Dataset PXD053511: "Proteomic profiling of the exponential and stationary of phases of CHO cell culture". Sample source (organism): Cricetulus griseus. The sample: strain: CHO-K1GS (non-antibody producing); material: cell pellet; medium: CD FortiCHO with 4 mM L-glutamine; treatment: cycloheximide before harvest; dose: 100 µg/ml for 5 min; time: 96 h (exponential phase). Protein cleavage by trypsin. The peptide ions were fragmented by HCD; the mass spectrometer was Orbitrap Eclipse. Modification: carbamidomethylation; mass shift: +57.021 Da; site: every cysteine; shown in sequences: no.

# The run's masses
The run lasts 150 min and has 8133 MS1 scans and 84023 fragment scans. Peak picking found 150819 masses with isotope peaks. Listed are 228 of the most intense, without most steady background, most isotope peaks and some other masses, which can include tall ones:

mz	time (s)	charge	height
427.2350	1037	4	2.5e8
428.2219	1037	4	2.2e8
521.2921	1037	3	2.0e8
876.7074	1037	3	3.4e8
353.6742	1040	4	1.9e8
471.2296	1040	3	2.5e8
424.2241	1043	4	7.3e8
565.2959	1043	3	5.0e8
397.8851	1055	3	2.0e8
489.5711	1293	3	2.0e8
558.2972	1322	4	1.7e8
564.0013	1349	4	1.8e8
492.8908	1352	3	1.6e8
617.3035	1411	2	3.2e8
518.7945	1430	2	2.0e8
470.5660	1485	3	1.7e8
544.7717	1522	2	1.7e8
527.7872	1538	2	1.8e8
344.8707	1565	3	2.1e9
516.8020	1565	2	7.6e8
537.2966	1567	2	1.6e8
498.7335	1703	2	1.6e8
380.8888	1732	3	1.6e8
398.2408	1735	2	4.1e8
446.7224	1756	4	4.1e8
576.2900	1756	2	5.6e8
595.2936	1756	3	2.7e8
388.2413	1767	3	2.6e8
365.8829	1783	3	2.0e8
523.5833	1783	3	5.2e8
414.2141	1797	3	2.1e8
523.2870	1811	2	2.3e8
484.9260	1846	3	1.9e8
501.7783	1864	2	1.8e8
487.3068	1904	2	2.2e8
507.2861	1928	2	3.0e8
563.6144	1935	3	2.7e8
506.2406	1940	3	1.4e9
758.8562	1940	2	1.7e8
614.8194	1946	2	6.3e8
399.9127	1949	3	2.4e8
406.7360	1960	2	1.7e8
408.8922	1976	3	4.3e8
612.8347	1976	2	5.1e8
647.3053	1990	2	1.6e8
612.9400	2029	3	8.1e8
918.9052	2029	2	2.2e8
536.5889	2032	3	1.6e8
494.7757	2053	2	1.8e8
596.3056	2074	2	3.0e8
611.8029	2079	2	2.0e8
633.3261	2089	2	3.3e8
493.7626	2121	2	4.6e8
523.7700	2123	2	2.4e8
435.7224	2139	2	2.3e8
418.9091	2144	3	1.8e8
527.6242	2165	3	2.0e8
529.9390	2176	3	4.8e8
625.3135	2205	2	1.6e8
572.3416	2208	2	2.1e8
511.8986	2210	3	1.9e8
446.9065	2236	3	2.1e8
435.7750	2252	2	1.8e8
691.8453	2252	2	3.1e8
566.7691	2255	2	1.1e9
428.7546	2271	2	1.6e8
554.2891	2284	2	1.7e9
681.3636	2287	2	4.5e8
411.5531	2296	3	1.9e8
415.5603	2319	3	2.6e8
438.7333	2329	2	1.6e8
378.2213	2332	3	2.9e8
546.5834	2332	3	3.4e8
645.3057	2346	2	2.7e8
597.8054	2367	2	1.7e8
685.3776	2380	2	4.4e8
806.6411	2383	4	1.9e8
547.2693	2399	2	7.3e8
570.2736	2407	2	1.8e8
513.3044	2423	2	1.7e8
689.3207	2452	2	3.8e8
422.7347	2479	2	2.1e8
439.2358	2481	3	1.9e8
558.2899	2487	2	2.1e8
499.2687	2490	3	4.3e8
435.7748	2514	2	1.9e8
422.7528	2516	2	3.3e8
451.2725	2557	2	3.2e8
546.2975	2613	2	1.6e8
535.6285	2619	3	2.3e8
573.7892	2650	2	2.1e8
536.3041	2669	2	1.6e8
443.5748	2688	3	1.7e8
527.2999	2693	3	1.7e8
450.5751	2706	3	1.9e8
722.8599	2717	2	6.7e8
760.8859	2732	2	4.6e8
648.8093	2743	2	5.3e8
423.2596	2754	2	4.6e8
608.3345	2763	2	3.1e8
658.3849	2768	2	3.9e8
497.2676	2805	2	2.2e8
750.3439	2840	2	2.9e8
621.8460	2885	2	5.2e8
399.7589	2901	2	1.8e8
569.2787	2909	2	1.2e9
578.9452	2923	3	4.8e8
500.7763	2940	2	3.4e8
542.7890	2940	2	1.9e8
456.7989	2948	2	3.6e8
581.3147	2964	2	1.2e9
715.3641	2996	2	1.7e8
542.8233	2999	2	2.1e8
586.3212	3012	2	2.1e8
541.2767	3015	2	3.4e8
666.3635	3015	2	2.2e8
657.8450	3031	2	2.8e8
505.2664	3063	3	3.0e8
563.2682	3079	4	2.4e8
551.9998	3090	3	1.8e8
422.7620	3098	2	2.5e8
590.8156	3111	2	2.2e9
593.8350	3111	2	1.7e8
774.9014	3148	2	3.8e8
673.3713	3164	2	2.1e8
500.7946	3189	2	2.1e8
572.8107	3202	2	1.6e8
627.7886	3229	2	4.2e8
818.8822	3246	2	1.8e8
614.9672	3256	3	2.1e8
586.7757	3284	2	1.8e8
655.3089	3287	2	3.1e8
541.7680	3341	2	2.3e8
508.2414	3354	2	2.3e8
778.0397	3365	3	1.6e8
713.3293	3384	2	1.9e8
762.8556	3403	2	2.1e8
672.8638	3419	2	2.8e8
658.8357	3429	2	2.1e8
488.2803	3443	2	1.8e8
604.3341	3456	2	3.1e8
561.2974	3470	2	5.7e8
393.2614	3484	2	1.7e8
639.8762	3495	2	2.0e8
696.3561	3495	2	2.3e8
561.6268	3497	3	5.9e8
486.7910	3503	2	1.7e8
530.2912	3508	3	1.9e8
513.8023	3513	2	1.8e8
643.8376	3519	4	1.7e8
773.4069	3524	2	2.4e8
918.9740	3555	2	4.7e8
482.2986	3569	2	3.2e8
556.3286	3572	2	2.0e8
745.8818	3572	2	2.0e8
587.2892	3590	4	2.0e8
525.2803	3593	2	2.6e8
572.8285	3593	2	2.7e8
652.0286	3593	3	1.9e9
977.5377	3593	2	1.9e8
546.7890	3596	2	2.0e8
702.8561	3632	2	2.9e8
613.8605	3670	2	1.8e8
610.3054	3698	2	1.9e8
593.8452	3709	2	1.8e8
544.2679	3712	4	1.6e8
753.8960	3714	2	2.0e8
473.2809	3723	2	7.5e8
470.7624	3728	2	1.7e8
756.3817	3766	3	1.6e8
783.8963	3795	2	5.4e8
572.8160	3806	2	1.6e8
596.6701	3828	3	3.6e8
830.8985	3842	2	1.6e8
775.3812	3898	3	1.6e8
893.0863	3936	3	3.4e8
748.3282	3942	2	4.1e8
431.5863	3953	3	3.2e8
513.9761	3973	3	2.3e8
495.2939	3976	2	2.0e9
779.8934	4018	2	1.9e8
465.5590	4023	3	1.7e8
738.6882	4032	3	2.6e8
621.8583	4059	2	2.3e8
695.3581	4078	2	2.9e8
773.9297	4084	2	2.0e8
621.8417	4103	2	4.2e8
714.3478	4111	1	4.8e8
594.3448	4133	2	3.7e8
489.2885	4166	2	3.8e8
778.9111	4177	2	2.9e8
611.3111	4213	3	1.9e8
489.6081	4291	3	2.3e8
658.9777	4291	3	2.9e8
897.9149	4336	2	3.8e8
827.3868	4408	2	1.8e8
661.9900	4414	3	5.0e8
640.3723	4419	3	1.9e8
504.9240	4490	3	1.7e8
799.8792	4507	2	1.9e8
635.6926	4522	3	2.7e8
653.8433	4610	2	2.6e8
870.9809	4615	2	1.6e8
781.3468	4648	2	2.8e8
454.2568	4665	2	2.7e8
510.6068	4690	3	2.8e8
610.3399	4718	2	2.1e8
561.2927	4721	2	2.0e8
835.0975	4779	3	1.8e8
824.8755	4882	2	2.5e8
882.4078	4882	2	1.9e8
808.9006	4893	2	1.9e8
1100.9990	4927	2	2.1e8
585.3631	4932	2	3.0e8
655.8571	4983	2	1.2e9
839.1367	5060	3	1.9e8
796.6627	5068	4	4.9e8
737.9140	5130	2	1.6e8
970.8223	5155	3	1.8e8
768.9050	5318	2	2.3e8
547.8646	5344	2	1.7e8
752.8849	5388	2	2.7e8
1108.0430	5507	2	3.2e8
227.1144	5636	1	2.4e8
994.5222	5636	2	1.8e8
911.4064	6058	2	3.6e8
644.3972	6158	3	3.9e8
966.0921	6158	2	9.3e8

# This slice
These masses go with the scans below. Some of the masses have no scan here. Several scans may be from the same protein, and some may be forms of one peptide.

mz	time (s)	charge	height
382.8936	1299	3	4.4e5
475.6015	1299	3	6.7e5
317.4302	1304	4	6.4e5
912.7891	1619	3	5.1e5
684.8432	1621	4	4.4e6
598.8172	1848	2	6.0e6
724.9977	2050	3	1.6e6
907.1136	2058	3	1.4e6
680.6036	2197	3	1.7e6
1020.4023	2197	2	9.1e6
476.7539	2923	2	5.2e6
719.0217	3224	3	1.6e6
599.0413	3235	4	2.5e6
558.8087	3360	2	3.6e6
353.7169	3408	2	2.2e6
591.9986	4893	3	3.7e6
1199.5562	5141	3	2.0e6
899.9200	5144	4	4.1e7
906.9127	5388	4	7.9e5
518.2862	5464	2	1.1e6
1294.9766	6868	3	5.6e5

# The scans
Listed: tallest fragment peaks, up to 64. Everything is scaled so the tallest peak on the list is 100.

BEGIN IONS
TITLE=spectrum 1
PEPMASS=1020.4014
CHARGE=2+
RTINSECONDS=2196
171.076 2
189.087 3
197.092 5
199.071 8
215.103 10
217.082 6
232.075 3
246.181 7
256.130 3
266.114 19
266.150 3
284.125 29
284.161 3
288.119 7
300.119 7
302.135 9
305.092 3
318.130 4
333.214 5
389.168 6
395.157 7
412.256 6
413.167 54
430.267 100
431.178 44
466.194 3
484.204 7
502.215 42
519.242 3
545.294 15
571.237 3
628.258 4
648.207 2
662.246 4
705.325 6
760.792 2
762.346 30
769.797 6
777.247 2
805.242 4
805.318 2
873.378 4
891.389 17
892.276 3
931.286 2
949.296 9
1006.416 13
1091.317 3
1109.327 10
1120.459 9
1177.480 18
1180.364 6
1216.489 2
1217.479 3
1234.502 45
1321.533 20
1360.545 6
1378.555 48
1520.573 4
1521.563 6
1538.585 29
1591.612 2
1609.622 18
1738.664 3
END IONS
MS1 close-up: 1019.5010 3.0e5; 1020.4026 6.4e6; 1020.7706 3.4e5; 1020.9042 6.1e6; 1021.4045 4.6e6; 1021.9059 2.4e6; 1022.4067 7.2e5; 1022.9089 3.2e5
What each peak is: y4 at 430.267 | b4-H2O at 413.167 | y14 at 1378.555 | y12 at 1234.502 | b4 at 431.178 | b5 at 502.215 | y7 at 762.346 | b3-H2O at 284.125 | y15 at 1538.585 | y13 at 1321.533 | y11 at 1177.480 | y16 at 1609.622 | y8 at 891.389 | y5 at 545.294 | y9 at 1006.416 | b2 at 215.103 | b3 at 302.135 | y10 at 1120.459 | SE-H2O internal at 199.071 | DPS internal at 300.119 | y2 at 246.181 | SEA internal at 288.119 | b5-H2O at 484.204 | y15-NH3 at 1521.563 | SE internal at 217.082 | y15²⁺ at 769.797 | y6 at 705.325 | y4-H2O at 412.256 | y14-H2O at 1360.545 | TSEA internal at 389.168 | y3 at 333.214 | b2-H2O at 197.092 | y15-H2O at 1520.573 | y8-H2O at 873.378 | TSE internal at 318.130 | b6 at 662.246 | AC internal at 232.075 | PSV internal at 284.161 | CGS internal at 305.092 | y17 at 1738.664 | y12-NH3 at 1217.479 | PSV-H2O internal at 266.150 | TS internal at 189.087 | y15-H2O²⁺ at 760.792 | TS-H2O internal at 171.076 | y16²⁺ at 805.318 | y16-H2O at 1591.612 | y12-H2O at 1216.489
Top candidate: (+42.01)-ATSEACGSGGNDEGCDPSVK, 0.99

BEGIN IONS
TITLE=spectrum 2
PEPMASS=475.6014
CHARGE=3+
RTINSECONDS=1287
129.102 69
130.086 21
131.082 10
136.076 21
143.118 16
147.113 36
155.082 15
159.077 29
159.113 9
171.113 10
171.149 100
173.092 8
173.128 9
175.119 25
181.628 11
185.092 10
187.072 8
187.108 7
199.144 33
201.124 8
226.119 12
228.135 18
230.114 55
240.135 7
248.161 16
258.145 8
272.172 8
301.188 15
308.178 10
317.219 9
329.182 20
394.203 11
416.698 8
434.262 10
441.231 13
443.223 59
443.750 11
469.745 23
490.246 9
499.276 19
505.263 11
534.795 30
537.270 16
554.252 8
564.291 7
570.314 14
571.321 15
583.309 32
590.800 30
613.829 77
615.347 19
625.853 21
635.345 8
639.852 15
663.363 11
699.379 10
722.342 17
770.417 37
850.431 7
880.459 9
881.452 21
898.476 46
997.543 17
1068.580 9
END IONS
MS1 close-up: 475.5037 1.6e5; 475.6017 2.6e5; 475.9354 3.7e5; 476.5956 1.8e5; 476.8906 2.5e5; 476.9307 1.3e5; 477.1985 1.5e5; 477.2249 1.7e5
What each peak is: a2 at 171.149 | y12²⁺ at 613.829 | y1-H2O at 129.102 | SAA internal at 230.114 | y8 at 898.476 | y7 at 770.417 | y1 at 147.113 | b2 at 199.144 | y10²⁺ at 534.795 | SA internal at 159.077 | y1-NH3 at 130.086 | y8-NH3 at 881.452 | VSAA internal at 329.182 | y9²⁺ at 499.276 | VQ internal at 228.135 | y9 at 997.543 | AV-CO internal at 143.118 | y2 at 248.161 | y5 at 571.321 | y11²⁺ at 570.314 | y8-NH3²⁺ at 441.231 | y13²⁺ at 663.363 | SA-CO internal at 131.082 | y6 at 699.379 | y4 at 434.262 | AV internal at 171.113 | y8-H2O at 880.459 | y10 at 1068.580 | VS-CO internal at 159.113 | VT-CO internal at 173.128 | VT internal at 201.124 | VSA internal at 258.145 | VS internal at 187.108 | VSA-H2O internal at 240.135
Top candidate: VVSAAVQAQHSVTK, 0.99

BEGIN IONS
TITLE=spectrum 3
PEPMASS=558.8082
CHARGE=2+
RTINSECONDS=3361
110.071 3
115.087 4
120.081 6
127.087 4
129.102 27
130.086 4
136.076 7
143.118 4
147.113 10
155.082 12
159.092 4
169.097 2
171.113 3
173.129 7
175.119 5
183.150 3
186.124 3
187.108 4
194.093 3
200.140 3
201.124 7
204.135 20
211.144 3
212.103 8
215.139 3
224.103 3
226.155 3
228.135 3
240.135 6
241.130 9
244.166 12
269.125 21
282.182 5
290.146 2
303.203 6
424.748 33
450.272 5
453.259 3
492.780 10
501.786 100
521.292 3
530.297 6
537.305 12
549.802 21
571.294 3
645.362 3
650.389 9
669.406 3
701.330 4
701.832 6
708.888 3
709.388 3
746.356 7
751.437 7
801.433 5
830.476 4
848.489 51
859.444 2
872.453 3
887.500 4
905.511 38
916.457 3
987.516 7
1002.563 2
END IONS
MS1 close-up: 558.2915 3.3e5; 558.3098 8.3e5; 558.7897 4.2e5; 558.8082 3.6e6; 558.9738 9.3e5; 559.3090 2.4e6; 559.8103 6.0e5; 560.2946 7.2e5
What each peak is: y10²⁺ at 501.786 | y8 at 848.489 | y9 at 905.511 | y8²⁺ at 424.748 | y1-H2O at 129.102 | parent-H2O²⁺ at 549.802 | b4 at 269.125 | y2 at 204.135 | GP internal at 155.082 | y5 at 537.305 | y10-H2O²⁺ at 492.780 | y1 at 147.113 | a4 at 241.130 | y6 at 650.389 | b3 at 212.103 | y7 at 751.437 | LS-CO internal at 173.129 | LS internal at 201.124 | F immonium at 120.081 | y11²⁺ at 530.297 | y3 at 303.203 | y4 at 450.272 | y8-H2O at 830.476 | GP-CO internal at 127.087 | y9-H2O at 887.500 | y2-NH3 at 187.108 | y1-NH3 at 130.086 | y11-H2O²⁺ at 521.292 | b3-H2O at 194.093 | TL internal at 215.139 | y2-H2O at 186.124 | y9²⁺ at 453.259 | PTLSFV internal at 645.362 | y10 at 1002.563
Top candidate: GGPGPTLSFVGK, 0.99

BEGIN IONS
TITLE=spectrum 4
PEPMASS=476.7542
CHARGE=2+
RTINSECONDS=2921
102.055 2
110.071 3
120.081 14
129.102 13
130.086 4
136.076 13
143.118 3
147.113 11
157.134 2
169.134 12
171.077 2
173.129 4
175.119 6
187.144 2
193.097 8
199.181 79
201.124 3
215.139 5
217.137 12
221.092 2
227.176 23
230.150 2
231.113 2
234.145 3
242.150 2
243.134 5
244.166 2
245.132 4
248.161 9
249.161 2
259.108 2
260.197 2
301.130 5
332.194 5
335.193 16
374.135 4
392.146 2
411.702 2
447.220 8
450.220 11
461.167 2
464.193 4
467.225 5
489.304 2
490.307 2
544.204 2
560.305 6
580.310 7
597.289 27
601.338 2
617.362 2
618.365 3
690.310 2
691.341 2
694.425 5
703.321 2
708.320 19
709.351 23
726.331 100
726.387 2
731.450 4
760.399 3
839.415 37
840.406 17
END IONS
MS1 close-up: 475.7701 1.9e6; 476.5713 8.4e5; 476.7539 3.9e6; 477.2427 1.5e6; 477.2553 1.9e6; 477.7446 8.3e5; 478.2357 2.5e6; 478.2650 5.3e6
What each peak is: y6 at 726.331 | a2 at 199.181 | y7 at 839.415 | y5 at 597.289 | b2 at 227.176 | y6-H2O at 708.320 | y3 at 335.193 | F immonium at 120.081 | y1-H2O at 129.102 | y1 at 147.113 | y4 at 450.220 | y2 at 248.161 | LE-CO internal at 215.139 | LE internal at 243.134 | y1-NH3 at 130.086 | EFD-H2O internal at 374.135 | y7-NH3²⁺ at 411.702 | E immonium at 102.055 | EFD internal at 392.146 | y2-H2O at 230.150
Top candidate: LLEFDSTK, 0.99
Likely co-fragmented peptide: YHYVGTFLDGQK (3+), giving b2 at 301.130 | y3 at 332.194 | y4 at 447.220 | b3 at 464.193 | y5 at 560.305

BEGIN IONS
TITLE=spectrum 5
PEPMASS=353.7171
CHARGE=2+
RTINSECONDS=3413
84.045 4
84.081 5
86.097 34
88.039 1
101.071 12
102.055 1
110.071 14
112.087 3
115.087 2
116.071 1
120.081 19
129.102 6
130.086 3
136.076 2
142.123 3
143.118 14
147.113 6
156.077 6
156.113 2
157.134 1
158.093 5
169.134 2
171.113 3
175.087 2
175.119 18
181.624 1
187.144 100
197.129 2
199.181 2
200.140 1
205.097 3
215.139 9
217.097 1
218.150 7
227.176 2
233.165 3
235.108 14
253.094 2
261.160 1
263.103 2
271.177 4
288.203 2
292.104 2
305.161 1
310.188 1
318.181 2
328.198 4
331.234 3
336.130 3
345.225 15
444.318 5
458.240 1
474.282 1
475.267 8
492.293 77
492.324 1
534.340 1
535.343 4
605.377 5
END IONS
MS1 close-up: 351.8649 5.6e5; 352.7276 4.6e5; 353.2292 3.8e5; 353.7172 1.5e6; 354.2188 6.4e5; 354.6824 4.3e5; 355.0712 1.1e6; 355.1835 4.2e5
What each peak is: none made
Top candidate: no peptide assigned

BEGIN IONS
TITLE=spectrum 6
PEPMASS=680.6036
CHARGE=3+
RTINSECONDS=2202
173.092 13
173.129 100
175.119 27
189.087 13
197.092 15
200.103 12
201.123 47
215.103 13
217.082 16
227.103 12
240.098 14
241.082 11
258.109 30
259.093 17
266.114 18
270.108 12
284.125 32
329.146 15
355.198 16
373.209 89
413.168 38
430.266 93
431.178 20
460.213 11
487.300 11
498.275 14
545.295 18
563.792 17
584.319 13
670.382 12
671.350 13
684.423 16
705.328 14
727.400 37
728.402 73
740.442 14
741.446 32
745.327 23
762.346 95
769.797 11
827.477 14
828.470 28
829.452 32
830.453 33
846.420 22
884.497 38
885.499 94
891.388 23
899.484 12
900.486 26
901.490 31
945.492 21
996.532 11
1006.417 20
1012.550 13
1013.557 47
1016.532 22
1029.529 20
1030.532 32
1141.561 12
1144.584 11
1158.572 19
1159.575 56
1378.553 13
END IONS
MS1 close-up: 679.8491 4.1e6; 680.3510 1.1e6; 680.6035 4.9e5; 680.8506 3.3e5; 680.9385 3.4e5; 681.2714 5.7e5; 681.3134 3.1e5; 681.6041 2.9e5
Same neutral mass as scan 1, in a different charge state and at about the same time. Recurring here: that scan's y4, y5, y6, y7, y8, y9, y14 and y15²⁺.
What each peak is: y7 at 762.346 | y4 at 430.266 | b4-H2O at 413.168 | b3-H2O at 284.125 | y8 at 891.388 | b4 at 431.178 | y9 at 1006.417 | y5 at 545.295 | b2-H2O at 197.092 | y6 at 705.328 | y14 at 1378.553 | b2 at 215.103 | y15²⁺ at 769.797
Top candidate: (+42.01)-ATSEACGSGGNDEGCDPSVK, 0.99

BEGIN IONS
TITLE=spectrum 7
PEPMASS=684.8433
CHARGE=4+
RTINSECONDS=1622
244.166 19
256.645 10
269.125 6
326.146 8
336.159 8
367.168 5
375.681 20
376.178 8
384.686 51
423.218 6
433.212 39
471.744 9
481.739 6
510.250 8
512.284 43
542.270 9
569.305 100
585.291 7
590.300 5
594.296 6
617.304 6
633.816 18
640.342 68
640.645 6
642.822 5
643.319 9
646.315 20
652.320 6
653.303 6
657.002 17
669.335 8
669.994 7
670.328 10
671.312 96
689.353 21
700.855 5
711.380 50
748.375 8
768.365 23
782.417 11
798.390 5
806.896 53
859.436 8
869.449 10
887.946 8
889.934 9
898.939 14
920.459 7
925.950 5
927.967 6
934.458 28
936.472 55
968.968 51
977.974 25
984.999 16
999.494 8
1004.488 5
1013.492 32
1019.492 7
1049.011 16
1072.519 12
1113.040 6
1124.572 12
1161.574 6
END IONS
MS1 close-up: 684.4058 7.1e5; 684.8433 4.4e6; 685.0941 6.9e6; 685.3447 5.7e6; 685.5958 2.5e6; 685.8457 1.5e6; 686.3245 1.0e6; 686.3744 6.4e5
What each peak is: y6 at 569.305 | b5 at 671.312 | y7 at 640.342 | y20²⁺ at 936.472 | b14²⁺ at 806.896 | b18-H2O²⁺ at 968.968 | b6²⁺ at 384.686 | y8 at 711.380 | y5 at 512.284 | b7²⁺ at 433.212 | b19²⁺ at 1013.492 | b17²⁺ at 934.458 | b18²⁺ at 977.974 | b6 at 768.365 | y22³⁺ at 689.353 | b6-H2O²⁺ at 375.681 | y2 at 244.166 | y21³⁺ at 657.002 | y21²⁺ at 984.999 | b20²⁺ at 1049.011 | b16²⁺ at 898.939 | y13 at 1124.572 | y9 at 782.417 | y5²⁺ at 256.645 | y10 at 869.449 | a5 at 643.319 | b4 at 542.270 | b16-H2O²⁺ at 889.934 | y19²⁺ at 887.946 | y18²⁺ at 859.436 | GPGN internal at 326.146 | b5²⁺ at 336.159 | b9²⁺ at 510.250 | b9 at 1019.492 | b18³⁺ at 652.320 | b5-H2O at 653.303 | b8²⁺ at 481.739 | PQRPD internal at 594.296 | y20-NH3²⁺ at 927.967 | PGN internal at 269.125 | b23²⁺ at 1161.574 | b22²⁺ at 1113.040 | b12²⁺ at 700.855 | b14-NH3²⁺ at 798.390 | b17-NH3²⁺ at 925.950 | b19-H2O²⁺ at 1004.488
Top candidate: QRQEEPPPGPQRPDPSASAAAGPGNPK, 0.99

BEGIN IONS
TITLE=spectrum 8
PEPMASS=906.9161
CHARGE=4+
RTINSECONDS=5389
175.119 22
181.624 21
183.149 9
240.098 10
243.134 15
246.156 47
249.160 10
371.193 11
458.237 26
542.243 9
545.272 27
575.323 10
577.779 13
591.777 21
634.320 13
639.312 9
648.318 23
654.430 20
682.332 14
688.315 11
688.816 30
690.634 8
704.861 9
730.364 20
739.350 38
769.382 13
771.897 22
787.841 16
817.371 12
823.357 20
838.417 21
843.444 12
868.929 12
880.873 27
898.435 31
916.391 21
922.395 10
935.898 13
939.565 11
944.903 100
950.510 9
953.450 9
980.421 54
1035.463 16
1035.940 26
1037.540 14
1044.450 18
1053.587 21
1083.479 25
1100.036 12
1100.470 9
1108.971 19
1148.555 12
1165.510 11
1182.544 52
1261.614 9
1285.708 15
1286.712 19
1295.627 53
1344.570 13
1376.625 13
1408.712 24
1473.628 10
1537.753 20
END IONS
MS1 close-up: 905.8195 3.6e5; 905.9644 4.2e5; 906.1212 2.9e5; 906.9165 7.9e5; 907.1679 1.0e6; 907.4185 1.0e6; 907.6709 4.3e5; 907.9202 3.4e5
What each peak is: y18²⁺ at 944.903 | y19²⁺ at 980.421 | b12 at 1295.627 | b11 at 1182.544 | y2 at 246.156 | y7 at 739.350 | y5 at 545.272 | y16²⁺ at 880.873 | y4 at 458.237 | y20-NH3²⁺ at 1035.940 | b10 at 1083.479 | b13 at 1408.712 | b12²⁺ at 648.318 | y1 at 175.119 | y17²⁺ at 916.391 | y8 at 838.417 | b11²⁺ at 591.777 | b14 at 1537.753 | y15²⁺ at 823.357 | y21²⁺ at 1108.971 | y20²⁺ at 1044.450 | y14²⁺ at 787.841 | LE internal at 243.134 | y6 at 682.332 | b14²⁺ at 769.382 | y18-H2O²⁺ at 935.898 | b16²⁺ at 868.929 | y22²⁺ at 1165.510 | LEQ internal at 371.193 | y13 at 1473.628 | b10²⁺ at 542.243 | b12-H2O²⁺ at 639.312 | b13²⁺ at 704.861 | y9 at 953.450
Top candidate: FLSEHPGGEEVLLEQAGADATES(+27.99)FEDVGHSPDAR, 0.85

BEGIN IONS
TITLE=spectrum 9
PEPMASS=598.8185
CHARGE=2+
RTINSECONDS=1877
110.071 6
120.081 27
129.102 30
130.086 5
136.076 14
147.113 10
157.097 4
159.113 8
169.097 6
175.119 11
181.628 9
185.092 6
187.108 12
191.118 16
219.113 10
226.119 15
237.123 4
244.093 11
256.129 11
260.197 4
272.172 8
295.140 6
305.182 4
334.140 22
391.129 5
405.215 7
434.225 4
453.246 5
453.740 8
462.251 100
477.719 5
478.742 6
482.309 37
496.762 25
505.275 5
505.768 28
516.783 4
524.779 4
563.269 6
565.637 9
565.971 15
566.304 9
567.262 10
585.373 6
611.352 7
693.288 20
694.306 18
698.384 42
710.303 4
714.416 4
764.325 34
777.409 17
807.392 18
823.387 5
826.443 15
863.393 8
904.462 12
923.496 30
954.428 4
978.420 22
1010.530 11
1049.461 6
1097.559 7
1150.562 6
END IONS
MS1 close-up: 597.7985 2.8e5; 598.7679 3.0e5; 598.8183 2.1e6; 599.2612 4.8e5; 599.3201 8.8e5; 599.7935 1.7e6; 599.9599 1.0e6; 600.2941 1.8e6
What each peak is: y8²⁺ at 462.251 | y6 at 698.384 | y4 at 482.309 | y8 at 923.496 | y9²⁺ at 505.768 | y9-H2O²⁺ at 496.762 | y7 at 826.443 | PQ internal at 226.119 | b2 at 187.108 | b3-H2O at 256.129 | y9 at 1010.530 | y1 at 175.119 | a2 at 159.113 | y2 at 272.172 | y8-NH3²⁺ at 453.740 | y7-NH3²⁺ at 405.215 | y5 at 611.352 | y10 at 1097.559 | SP internal at 185.092 | b2-H2O at 169.097 | y8-H2O²⁺ at 453.246 | SP-CO internal at 157.097
Top candidate: VSSPQSEPLPR, 0.99

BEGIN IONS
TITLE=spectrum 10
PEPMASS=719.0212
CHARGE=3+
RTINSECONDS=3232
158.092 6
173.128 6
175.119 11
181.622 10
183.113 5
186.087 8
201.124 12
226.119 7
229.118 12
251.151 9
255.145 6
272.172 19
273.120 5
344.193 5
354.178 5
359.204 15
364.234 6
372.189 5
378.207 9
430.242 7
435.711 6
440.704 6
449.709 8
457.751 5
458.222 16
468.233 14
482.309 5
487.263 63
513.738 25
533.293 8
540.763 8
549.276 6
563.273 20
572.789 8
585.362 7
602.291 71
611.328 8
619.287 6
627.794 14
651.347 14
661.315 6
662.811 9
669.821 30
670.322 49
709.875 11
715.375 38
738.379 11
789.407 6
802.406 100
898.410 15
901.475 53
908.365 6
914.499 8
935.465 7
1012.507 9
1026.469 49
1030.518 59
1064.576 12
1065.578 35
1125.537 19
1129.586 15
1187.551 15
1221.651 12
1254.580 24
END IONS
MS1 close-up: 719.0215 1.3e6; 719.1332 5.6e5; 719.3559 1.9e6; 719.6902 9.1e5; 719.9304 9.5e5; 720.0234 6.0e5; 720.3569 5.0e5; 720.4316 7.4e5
What each peak is: y8 at 802.406 | y6 at 602.291 | y5 at 487.263 | y10 at 1030.518 | y9 at 901.475 | b9 at 1026.469 | y7 at 715.375 | b9²⁺ at 513.738 | b11 at 1254.580 | b10²⁺ at 563.273 | b10 at 1125.537 | y2 at 272.172 | y3 at 359.204 | y11 at 1129.586 | b8 at 898.410 | b6 at 651.347 | b11²⁺ at 627.794 | VE internal at 229.118 | SL internal at 201.124 | y1 at 175.119 | b7 at 738.379 | LH internal at 251.151 | y10-H2O at 1012.507 | b8²⁺ at 449.709 | y4 at 430.242 | y1-NH3 at 158.092 | b8-H2O²⁺ at 440.704 | SL-CO internal at 173.128 | b3 at 364.234 | y2-NH3 at 255.145 | SL-H2O internal at 183.113
Top candidate: LLHTADSCQVEVSLDGASPR, 0.99

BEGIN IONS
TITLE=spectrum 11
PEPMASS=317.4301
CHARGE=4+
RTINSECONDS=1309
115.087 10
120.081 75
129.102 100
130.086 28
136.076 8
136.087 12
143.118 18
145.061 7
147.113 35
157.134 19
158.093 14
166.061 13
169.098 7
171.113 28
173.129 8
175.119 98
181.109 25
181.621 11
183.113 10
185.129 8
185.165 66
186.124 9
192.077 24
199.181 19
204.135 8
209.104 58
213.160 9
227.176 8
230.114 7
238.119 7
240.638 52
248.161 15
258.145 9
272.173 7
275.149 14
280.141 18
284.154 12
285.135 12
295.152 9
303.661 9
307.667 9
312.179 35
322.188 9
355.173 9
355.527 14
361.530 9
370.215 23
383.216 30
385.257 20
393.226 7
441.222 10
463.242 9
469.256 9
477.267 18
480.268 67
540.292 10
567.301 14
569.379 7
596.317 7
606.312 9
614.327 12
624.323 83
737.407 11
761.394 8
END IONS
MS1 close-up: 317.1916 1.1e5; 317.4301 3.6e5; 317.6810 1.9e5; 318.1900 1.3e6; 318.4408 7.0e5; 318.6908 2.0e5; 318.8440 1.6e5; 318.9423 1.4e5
What each peak is: y1-H2O at 129.102 | F immonium at 120.081 | y1 at 147.113 | y1-NH3 at 130.086 | a2 at 157.134 | y4 at 477.267 | y2 at 248.161 | y5 at 614.327 | y9³⁺ at 361.530 | b3 at 322.188 | y5²⁺ at 307.667 | b2 at 185.129 | y6 at 761.394 | b4 at 393.226 | y5-H2O at 596.317
Top candidate: LAHALFHTQTK, 0.99
Likely co-fragmented peptide: VILGSPAHR (3+), giving y1 at 175.119 | b2 at 213.160 | y2 at 312.179 | y3 at 383.216 | y4 at 480.268 | y5 at 567.301 | y6 at 624.323 | y7 at 737.407

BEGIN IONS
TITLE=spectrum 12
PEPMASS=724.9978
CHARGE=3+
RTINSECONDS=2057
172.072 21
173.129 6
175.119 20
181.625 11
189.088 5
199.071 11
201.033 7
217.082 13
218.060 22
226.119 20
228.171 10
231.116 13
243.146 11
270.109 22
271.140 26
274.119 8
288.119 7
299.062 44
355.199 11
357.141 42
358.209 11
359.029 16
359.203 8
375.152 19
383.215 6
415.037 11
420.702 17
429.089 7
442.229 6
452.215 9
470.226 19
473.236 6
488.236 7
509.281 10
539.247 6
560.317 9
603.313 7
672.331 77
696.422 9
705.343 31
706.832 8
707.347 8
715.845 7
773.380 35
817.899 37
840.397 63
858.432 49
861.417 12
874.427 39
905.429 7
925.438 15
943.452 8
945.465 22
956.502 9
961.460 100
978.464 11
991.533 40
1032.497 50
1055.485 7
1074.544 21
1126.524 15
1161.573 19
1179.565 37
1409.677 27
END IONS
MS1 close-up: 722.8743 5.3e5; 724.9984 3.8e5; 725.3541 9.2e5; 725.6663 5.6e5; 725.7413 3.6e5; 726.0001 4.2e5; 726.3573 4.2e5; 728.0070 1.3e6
What each peak is: y8 at 840.397 | y16²⁺ at 817.899 | y14²⁺ at 705.343 | y14 at 1409.677 | b2 at 218.060 | y1 at 175.119 | y8²⁺ at 420.702 | y11 at 1126.524 | y17²⁺ at 861.417 | y19²⁺ at 978.464 | PSVA internal at 355.199 | y10 at 1055.485 | PSVAS internal at 442.229 | y3 at 383.215
Top candidate: GCFSSPQPSVASQPASSDAHR, 0.90

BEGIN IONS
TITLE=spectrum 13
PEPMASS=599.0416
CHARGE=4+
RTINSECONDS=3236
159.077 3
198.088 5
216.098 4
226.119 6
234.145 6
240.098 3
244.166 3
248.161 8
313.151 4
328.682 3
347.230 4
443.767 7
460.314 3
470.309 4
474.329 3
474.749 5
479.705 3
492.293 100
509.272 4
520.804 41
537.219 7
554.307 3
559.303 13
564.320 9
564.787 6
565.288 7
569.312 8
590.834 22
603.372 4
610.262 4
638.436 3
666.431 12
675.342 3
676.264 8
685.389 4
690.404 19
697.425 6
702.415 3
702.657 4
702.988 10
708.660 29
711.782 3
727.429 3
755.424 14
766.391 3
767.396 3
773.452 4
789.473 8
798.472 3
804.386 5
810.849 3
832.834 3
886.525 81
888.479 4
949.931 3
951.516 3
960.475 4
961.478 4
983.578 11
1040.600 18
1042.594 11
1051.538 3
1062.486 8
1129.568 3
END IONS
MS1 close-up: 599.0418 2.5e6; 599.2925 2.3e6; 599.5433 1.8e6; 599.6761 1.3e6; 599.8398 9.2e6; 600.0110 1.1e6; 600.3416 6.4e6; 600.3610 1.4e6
What each peak is: y18³⁺ at 708.660 | y18²⁺ at 1062.486 | y2 at 234.145 | y6-NH3 at 685.389 | y7 at 773.452 | y3 at 347.230 | y8 at 888.479 | y16²⁺ at 949.931 | y6 at 702.415 | y4 at 460.314 | b14²⁺ at 810.849 | y9 at 1051.538
Top candidate: VGIPQEHVDHDDYDANQLLSK, 0.90

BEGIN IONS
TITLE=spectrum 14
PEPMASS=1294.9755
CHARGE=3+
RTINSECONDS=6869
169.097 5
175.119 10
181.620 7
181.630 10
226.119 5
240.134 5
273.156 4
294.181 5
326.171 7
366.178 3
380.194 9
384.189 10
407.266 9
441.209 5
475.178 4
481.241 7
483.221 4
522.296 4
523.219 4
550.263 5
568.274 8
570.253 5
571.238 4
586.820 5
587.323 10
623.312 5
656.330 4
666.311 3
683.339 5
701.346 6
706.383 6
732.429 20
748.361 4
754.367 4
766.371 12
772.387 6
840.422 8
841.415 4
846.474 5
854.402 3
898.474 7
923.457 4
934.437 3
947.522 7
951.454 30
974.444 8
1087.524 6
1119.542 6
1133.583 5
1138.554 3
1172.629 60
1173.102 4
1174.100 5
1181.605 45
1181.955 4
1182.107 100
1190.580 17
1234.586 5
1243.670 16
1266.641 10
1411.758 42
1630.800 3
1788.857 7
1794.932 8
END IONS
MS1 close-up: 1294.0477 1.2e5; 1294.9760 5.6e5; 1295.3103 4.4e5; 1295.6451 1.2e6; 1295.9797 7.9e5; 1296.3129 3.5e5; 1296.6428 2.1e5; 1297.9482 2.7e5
What each peak is: y23²⁺ iso1 at 1182.107 | y10 at 1172.629 | y23²⁺ at 1181.605 | y13 at 1411.758 | y6 at 732.429 | y11 at 1243.670 | PGQT internal at 384.189 | y3 at 407.266 | PPGQ internal at 380.194 | PPGQTS internal at 568.274 | y17 at 1794.932 | b10 at 974.444 | PPGQT internal at 481.241 | PLD internal at 326.171 | y8 at 947.522 | b7 at 701.346 | b11 at 1087.524 | b8 at 772.387 | y13²⁺ at 706.383 | QP internal at 226.119 | y7 at 846.474 | PAA internal at 240.134 | y10²⁺ at 586.820 | b7-H2O at 683.339 | PA internal at 169.097 | PQTN internal at 441.209 | y2 at 294.181 | b6-H2O at 570.253 | b12 at 1234.586 | b9-H2O at 841.415 | b5 at 475.178 | b6-NH3 at 571.238 | y23-NH3²⁺ at 1173.102 | b8-H2O at 754.367 | y4 at 522.296
Top candidate: SSANDLLASDIFASEPPGQTSPTGQPAAPQTNPLDLFK, 0.90

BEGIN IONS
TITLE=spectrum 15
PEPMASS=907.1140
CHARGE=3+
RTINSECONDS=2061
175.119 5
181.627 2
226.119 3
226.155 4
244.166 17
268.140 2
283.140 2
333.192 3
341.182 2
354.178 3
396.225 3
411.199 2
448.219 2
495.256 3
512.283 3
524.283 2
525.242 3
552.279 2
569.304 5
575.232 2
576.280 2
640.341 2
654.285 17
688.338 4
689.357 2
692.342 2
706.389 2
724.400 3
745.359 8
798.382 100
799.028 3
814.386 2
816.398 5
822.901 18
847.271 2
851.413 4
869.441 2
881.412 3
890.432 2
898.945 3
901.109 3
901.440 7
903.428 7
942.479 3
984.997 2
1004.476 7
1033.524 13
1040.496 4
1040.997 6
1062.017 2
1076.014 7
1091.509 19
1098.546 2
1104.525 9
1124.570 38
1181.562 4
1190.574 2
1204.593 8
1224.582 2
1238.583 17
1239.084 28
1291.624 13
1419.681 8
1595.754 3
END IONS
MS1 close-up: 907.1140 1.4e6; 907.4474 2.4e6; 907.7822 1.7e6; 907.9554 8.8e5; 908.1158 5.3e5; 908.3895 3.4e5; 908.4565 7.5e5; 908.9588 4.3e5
Compared with scan 7, the neutral mass is about 17.02 Da lighter. The peaks in common include that scan's y2, y5, y6, y7, y10, y13 and y21²⁺. Shifted by that mass, divided by the ion's charge: that scan's b4 to 525.242, b5 to 654.285, b12²⁺ to 692.342, b14²⁺ to 798.382, b16²⁺ to 890.432.
What each peak is: b14²⁺ at 798.382 | y13 at 1124.570 | b25²⁺ iso1 at 1239.084 | b5 at 654.285 | y2 at 244.166 | b25²⁺ at 1238.583 | y22²⁺ at 1033.524 | b22²⁺ at 1104.525 | b21²⁺ at 1076.014 | parent-NH3³⁺ at 901.440 | b20²⁺ iso1 at 1040.997 | y6 at 569.304 | b24²⁺ at 1181.562 | y2-H2O at 226.155 | b20²⁺ at 1040.496 | y5 at 512.283 | b4 at 525.242 | b16-H2O²⁺ at 881.412 | parent-H2O³⁺ at 901.109 | PQ internal at 226.119 | b14 at 1595.754 | y5-NH3 at 495.256 | y6-NH3 at 552.279 | b12²⁺ at 692.342 | b2 at 268.140 | b16²⁺ at 890.432 | y10 at 869.441 | y3-NH3 at 341.182 | GPQ internal at 283.140 | y7 at 640.341 | y21²⁺ at 984.997
Top candidate: (-17.03)-QRQEEPPPGPQRPDPSASAAAGPGNPK, 0.99

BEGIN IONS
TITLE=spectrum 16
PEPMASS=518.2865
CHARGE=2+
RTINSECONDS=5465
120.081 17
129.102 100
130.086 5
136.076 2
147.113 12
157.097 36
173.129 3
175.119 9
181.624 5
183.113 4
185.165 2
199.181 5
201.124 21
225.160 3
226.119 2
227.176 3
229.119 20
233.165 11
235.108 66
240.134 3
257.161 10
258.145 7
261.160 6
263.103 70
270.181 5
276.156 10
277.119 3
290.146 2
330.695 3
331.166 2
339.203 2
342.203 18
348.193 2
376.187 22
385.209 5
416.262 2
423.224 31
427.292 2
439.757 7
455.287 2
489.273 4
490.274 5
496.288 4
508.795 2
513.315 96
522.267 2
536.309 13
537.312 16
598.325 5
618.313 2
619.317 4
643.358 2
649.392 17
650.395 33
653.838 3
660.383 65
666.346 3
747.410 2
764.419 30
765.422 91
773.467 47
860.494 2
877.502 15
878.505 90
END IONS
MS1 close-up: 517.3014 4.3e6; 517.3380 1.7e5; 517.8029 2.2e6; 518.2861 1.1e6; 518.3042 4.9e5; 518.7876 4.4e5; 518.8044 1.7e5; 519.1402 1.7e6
What each peak is: y4 at 513.315 | b2 at 263.103 | a2 at 235.108 | y5 at 660.383 | y6 at 773.467 | b3 at 376.187 | F immonium at 120.081 | y4²⁺ at 257.161 | y1 at 175.119 | y4-NH3 at 496.288 | y5²⁺ at 330.695 | y3 at 416.262 | a3 at 348.193 | y5-NH3 at 643.358 | PQL internal at 339.203
Top candidate: DFLFPQLR, 0.99
Likely co-fragmented peptide: GVIDLIFEK (2+), giving y1 at 147.113 | b2 at 157.097 | b3 at 270.181 | y2 at 276.156 | b4 at 385.209 | y3 at 423.224 | y4 at 536.309 | y5 at 649.392 | y6 at 764.419 | y7 at 877.502

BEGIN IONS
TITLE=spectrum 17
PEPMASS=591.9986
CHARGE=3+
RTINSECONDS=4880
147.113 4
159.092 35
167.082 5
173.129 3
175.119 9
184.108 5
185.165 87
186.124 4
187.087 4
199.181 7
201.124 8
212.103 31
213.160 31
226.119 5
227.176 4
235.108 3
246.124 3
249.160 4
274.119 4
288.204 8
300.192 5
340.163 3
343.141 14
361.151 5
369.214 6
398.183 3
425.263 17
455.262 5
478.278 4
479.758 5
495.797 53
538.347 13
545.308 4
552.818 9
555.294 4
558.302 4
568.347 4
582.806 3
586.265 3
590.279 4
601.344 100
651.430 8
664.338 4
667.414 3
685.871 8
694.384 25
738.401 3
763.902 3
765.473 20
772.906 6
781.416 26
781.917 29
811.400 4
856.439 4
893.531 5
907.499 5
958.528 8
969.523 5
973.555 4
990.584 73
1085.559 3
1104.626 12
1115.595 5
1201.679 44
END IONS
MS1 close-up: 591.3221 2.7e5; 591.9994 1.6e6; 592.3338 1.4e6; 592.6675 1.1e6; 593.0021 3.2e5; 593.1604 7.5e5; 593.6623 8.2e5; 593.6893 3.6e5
What each peak is: y10²⁺ at 601.344 | a2 at 185.165 | y8 at 990.584 | y8²⁺ at 495.797 | y10 at 1201.679 | W immonium at 159.092 | PN internal at 212.103 | b2 at 213.160 | y13²⁺ iso1 at 781.917 | y13²⁺ at 781.416 | y11²⁺ at 694.384 | y6 at 765.473 | y3 at 425.263 | SSW-H2O internal at 343.141 | y4 at 538.347 | y9 at 1104.626 | y1 at 175.119 | y9²⁺ at 552.818 | IS internal at 201.124 | y2 at 288.204 | y5 at 651.430 | y11-NH3²⁺ at 685.871 | LL-CO internal at 199.181 | y13-NH3²⁺ at 772.906 | b4-H2O at 369.214 | PQ internal at 226.119 | y7 at 893.531 | PN-CO internal at 184.108 | b3 at 300.192 | SSW internal at 361.151 | b5-H2O at 555.294 | y8-NH3 at 973.555 | LL internal at 227.176 | PNPQNL internal at 664.338 | SW internal at 274.119 | NLLH internal at 478.278 | IS-CO internal at 173.129 | SW-CO internal at 246.124 | WPN internal at 398.183 | NPQ internal at 340.163
Top candidate: VISSWPNPQNLLHIR, 0.99

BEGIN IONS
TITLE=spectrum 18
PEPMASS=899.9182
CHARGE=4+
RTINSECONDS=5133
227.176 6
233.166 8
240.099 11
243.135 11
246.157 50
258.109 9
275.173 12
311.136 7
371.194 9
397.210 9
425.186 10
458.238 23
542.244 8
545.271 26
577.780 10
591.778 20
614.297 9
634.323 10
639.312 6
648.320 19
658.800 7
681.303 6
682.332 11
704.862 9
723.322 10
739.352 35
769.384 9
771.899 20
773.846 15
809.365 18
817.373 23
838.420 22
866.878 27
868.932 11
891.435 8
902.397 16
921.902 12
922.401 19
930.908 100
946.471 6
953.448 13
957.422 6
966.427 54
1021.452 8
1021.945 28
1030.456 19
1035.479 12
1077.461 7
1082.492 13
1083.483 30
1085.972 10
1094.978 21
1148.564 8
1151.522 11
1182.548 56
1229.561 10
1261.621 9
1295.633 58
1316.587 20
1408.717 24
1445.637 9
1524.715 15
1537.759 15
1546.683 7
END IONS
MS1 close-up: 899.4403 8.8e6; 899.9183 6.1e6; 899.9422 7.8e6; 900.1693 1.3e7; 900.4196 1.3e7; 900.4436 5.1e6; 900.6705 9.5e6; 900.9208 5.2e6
Relative to scan 8, the neutral mass is about 27.99 Da lighter. The peaks in common include scan 8's b16²⁺, y2, y4, y5, y6, y7, y8 and y9. Moved by the same mass, divided by the ion's charge: scan 8's y13 to 1445.637, y14²⁺ to 773.846, y15²⁺ to 809.365, y16²⁺ to 866.878, y17²⁺ to 902.397.
What each peak is: y18²⁺ at 930.908 | b12 at 1295.633 | b11 at 1182.548 | y19²⁺ at 966.427 | y2 at 246.157 | y7 at 739.352 | b10 at 1083.483 | y20-NH3²⁺ at 1021.945 | y16²⁺ at 866.878 | y5 at 545.271 | b13 at 1408.717 | y4 at 458.238 | y8 at 838.420 | y21²⁺ at 1094.978 | b11²⁺ at 591.778 | y12 at 1316.587 | b12²⁺ at 648.320 | y18-NH3²⁺ at 922.401 | y20²⁺ at 1030.456 | y15²⁺ at 809.365 | y17²⁺ at 902.397 | b14 at 1537.759 | y14²⁺ at 773.846 | y9 at 953.448 | y10 at 1082.492 | y18-H2O²⁺ at 921.902 | EQ-H2O internal at 240.099 | b16²⁺ at 868.932 | y6 at 682.332 | y22²⁺ at 1151.522 | LE internal at 243.135 | y13²⁺ at 723.322 | y21-H2O²⁺ at 1085.972 | y11 at 1229.561 | b14²⁺ at 769.384 | LEQ internal at 371.194 | b13²⁺ at 704.862 | y13 at 1445.637 | EQ internal at 258.109 | b5 at 614.297 | b10²⁺ at 542.244 | a2 at 233.166 | y20-H2O²⁺ at 1021.452 | y14 at 1546.683 | y12²⁺ at 658.800 | y19-H2O²⁺ at 957.422 | b12-H2O²⁺ at 639.312 | LL internal at 227.176
Top candidate: FLSEHPGGEEVLLEQAGADATESFEDVGHSPDAR, 0.99

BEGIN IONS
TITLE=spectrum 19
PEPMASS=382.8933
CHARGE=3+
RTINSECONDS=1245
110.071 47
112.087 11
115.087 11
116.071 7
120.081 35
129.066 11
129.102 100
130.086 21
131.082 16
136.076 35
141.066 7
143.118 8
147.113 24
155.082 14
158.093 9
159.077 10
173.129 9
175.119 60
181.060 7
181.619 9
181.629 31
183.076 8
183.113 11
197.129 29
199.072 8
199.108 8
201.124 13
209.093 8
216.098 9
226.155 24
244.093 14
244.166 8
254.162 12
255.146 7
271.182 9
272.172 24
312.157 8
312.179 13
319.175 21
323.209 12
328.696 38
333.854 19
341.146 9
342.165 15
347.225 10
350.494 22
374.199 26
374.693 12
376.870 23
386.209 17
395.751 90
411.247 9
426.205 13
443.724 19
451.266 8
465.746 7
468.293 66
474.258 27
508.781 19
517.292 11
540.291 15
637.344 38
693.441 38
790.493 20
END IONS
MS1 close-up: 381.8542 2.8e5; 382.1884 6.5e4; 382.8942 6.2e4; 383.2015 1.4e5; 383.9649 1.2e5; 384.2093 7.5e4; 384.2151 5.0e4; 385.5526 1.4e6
What each peak is: y7²⁺ at 395.751 | y4 at 468.293 | y1 at 175.119 | y6 at 693.441 | y2 at 272.172 | y7 at 790.493 | y9-NH3²⁺ at 508.781 | PPK internal at 323.209 | y2-H2O at 254.162 | y9²⁺ at 517.292 | R-NH3 immonium at 112.087 | y6²⁺ at 347.225 | NEP internal at 341.146 | y1-NH3 at 158.093 | y4-NH3 at 451.266 | y2-NH3 at 255.146
Top candidate: INEPPKPVPR, 0.99

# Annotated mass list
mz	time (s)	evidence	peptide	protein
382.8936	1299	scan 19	INEPPKPVPR	Dab2
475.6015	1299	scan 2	VVSAAVQAQHSVTK	Rab3gap2
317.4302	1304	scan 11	LAHALFHTQTK	Rab3gap2
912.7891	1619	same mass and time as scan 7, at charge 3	QRQEEPPPGPQRPDPSASAAAGPGNPK	Trir
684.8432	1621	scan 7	QRQEEPPPGPQRPDPSASAAAGPGNPK	Trir
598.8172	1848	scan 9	VSSPQSEPLPR	Rab3gap2
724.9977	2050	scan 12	GCFSSPQPSVASQPASSDAHR	Dab2
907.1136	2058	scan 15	(-17.03)-QRQEEPPPGPQRPDPSASAAAGPGNPK	Trir
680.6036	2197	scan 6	(+42.01)-ATSEACGSGGNDEGCDPSVK	Cytochrome b5 type B (A0A8C2LQD7)
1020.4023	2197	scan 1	(+42.01)-ATSEACGSGGNDEGCDPSVK	Cytochrome b5 type B (A0A8C2LQD7)
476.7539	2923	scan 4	LLEFDSTK	Glmp
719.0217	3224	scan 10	LLHTADSCQVEVSLDGASPR	Glmp
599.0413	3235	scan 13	VGIPQEHVDHDDYDANQLLSK	Dab2
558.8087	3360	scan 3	GGPGPTLSFVGK	Trir
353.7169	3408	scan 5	unassigned	-
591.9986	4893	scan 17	VISSWPNPQNLLHIR	Glmp
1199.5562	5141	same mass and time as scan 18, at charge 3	FLSEHPGGEEVLLEQAGADATESFEDVGHSPDAR	Cytochrome b5 type B (A0A8C2LQD7)
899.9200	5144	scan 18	FLSEHPGGEEVLLEQAGADATESFEDVGHSPDAR	Cytochrome b5 type B (A0A8C2LQD7)
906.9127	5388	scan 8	FLSEHPGGEEVLLEQAGADATES(+27.99)FEDVGHSPDAR	Cytochrome b5 type B (A0A8C2LQD7)
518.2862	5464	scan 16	DFLFPQLR	Rab3gap2
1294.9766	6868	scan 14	SSANDLLASDIFASEPPGQTSPTGQPAAPQTNPLDLFK	Dab2

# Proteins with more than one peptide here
- Scans 1, 6, 8 and 18: 2 peptides of Cytochrome b5 type B (LOC113836502, A0A8C2LQD7). These scans cover residues 2-21 and 51-84 of its 147 residues.
- Scans 2, 9, 11 and 16: 4 peptides of RAB3 GTPase activating protein subunit 2 (Rab3gap2, A0A8C2LGW3). These scans cover residues 19-26, 913-923, 1219-1232 and 1310-1320 of its 1389 residues.
- Scans 3, 7 and 15: 2 peptides of Telomerase RNA component interacting RNase (Trir, A0A3L7HZL9). These scans cover residues 75-101 and 104-115 of its 173 residues.
- Scans 4, 10 and 17: 3 peptides of Glycosylated lysosomal membrane protein (Glmp, G3HG87). These scans cover residues 44-58, 125-132 and 207-226 of its 403 residues.
- Scans 12, 13, 14 and 19: 4 peptides of Disabled 2, mitogen-responsive phosphoprotein (Dab2, A0A8C2MQT1). These scans cover residues 449-486, 686-716 and 737-757 of its 765 residues.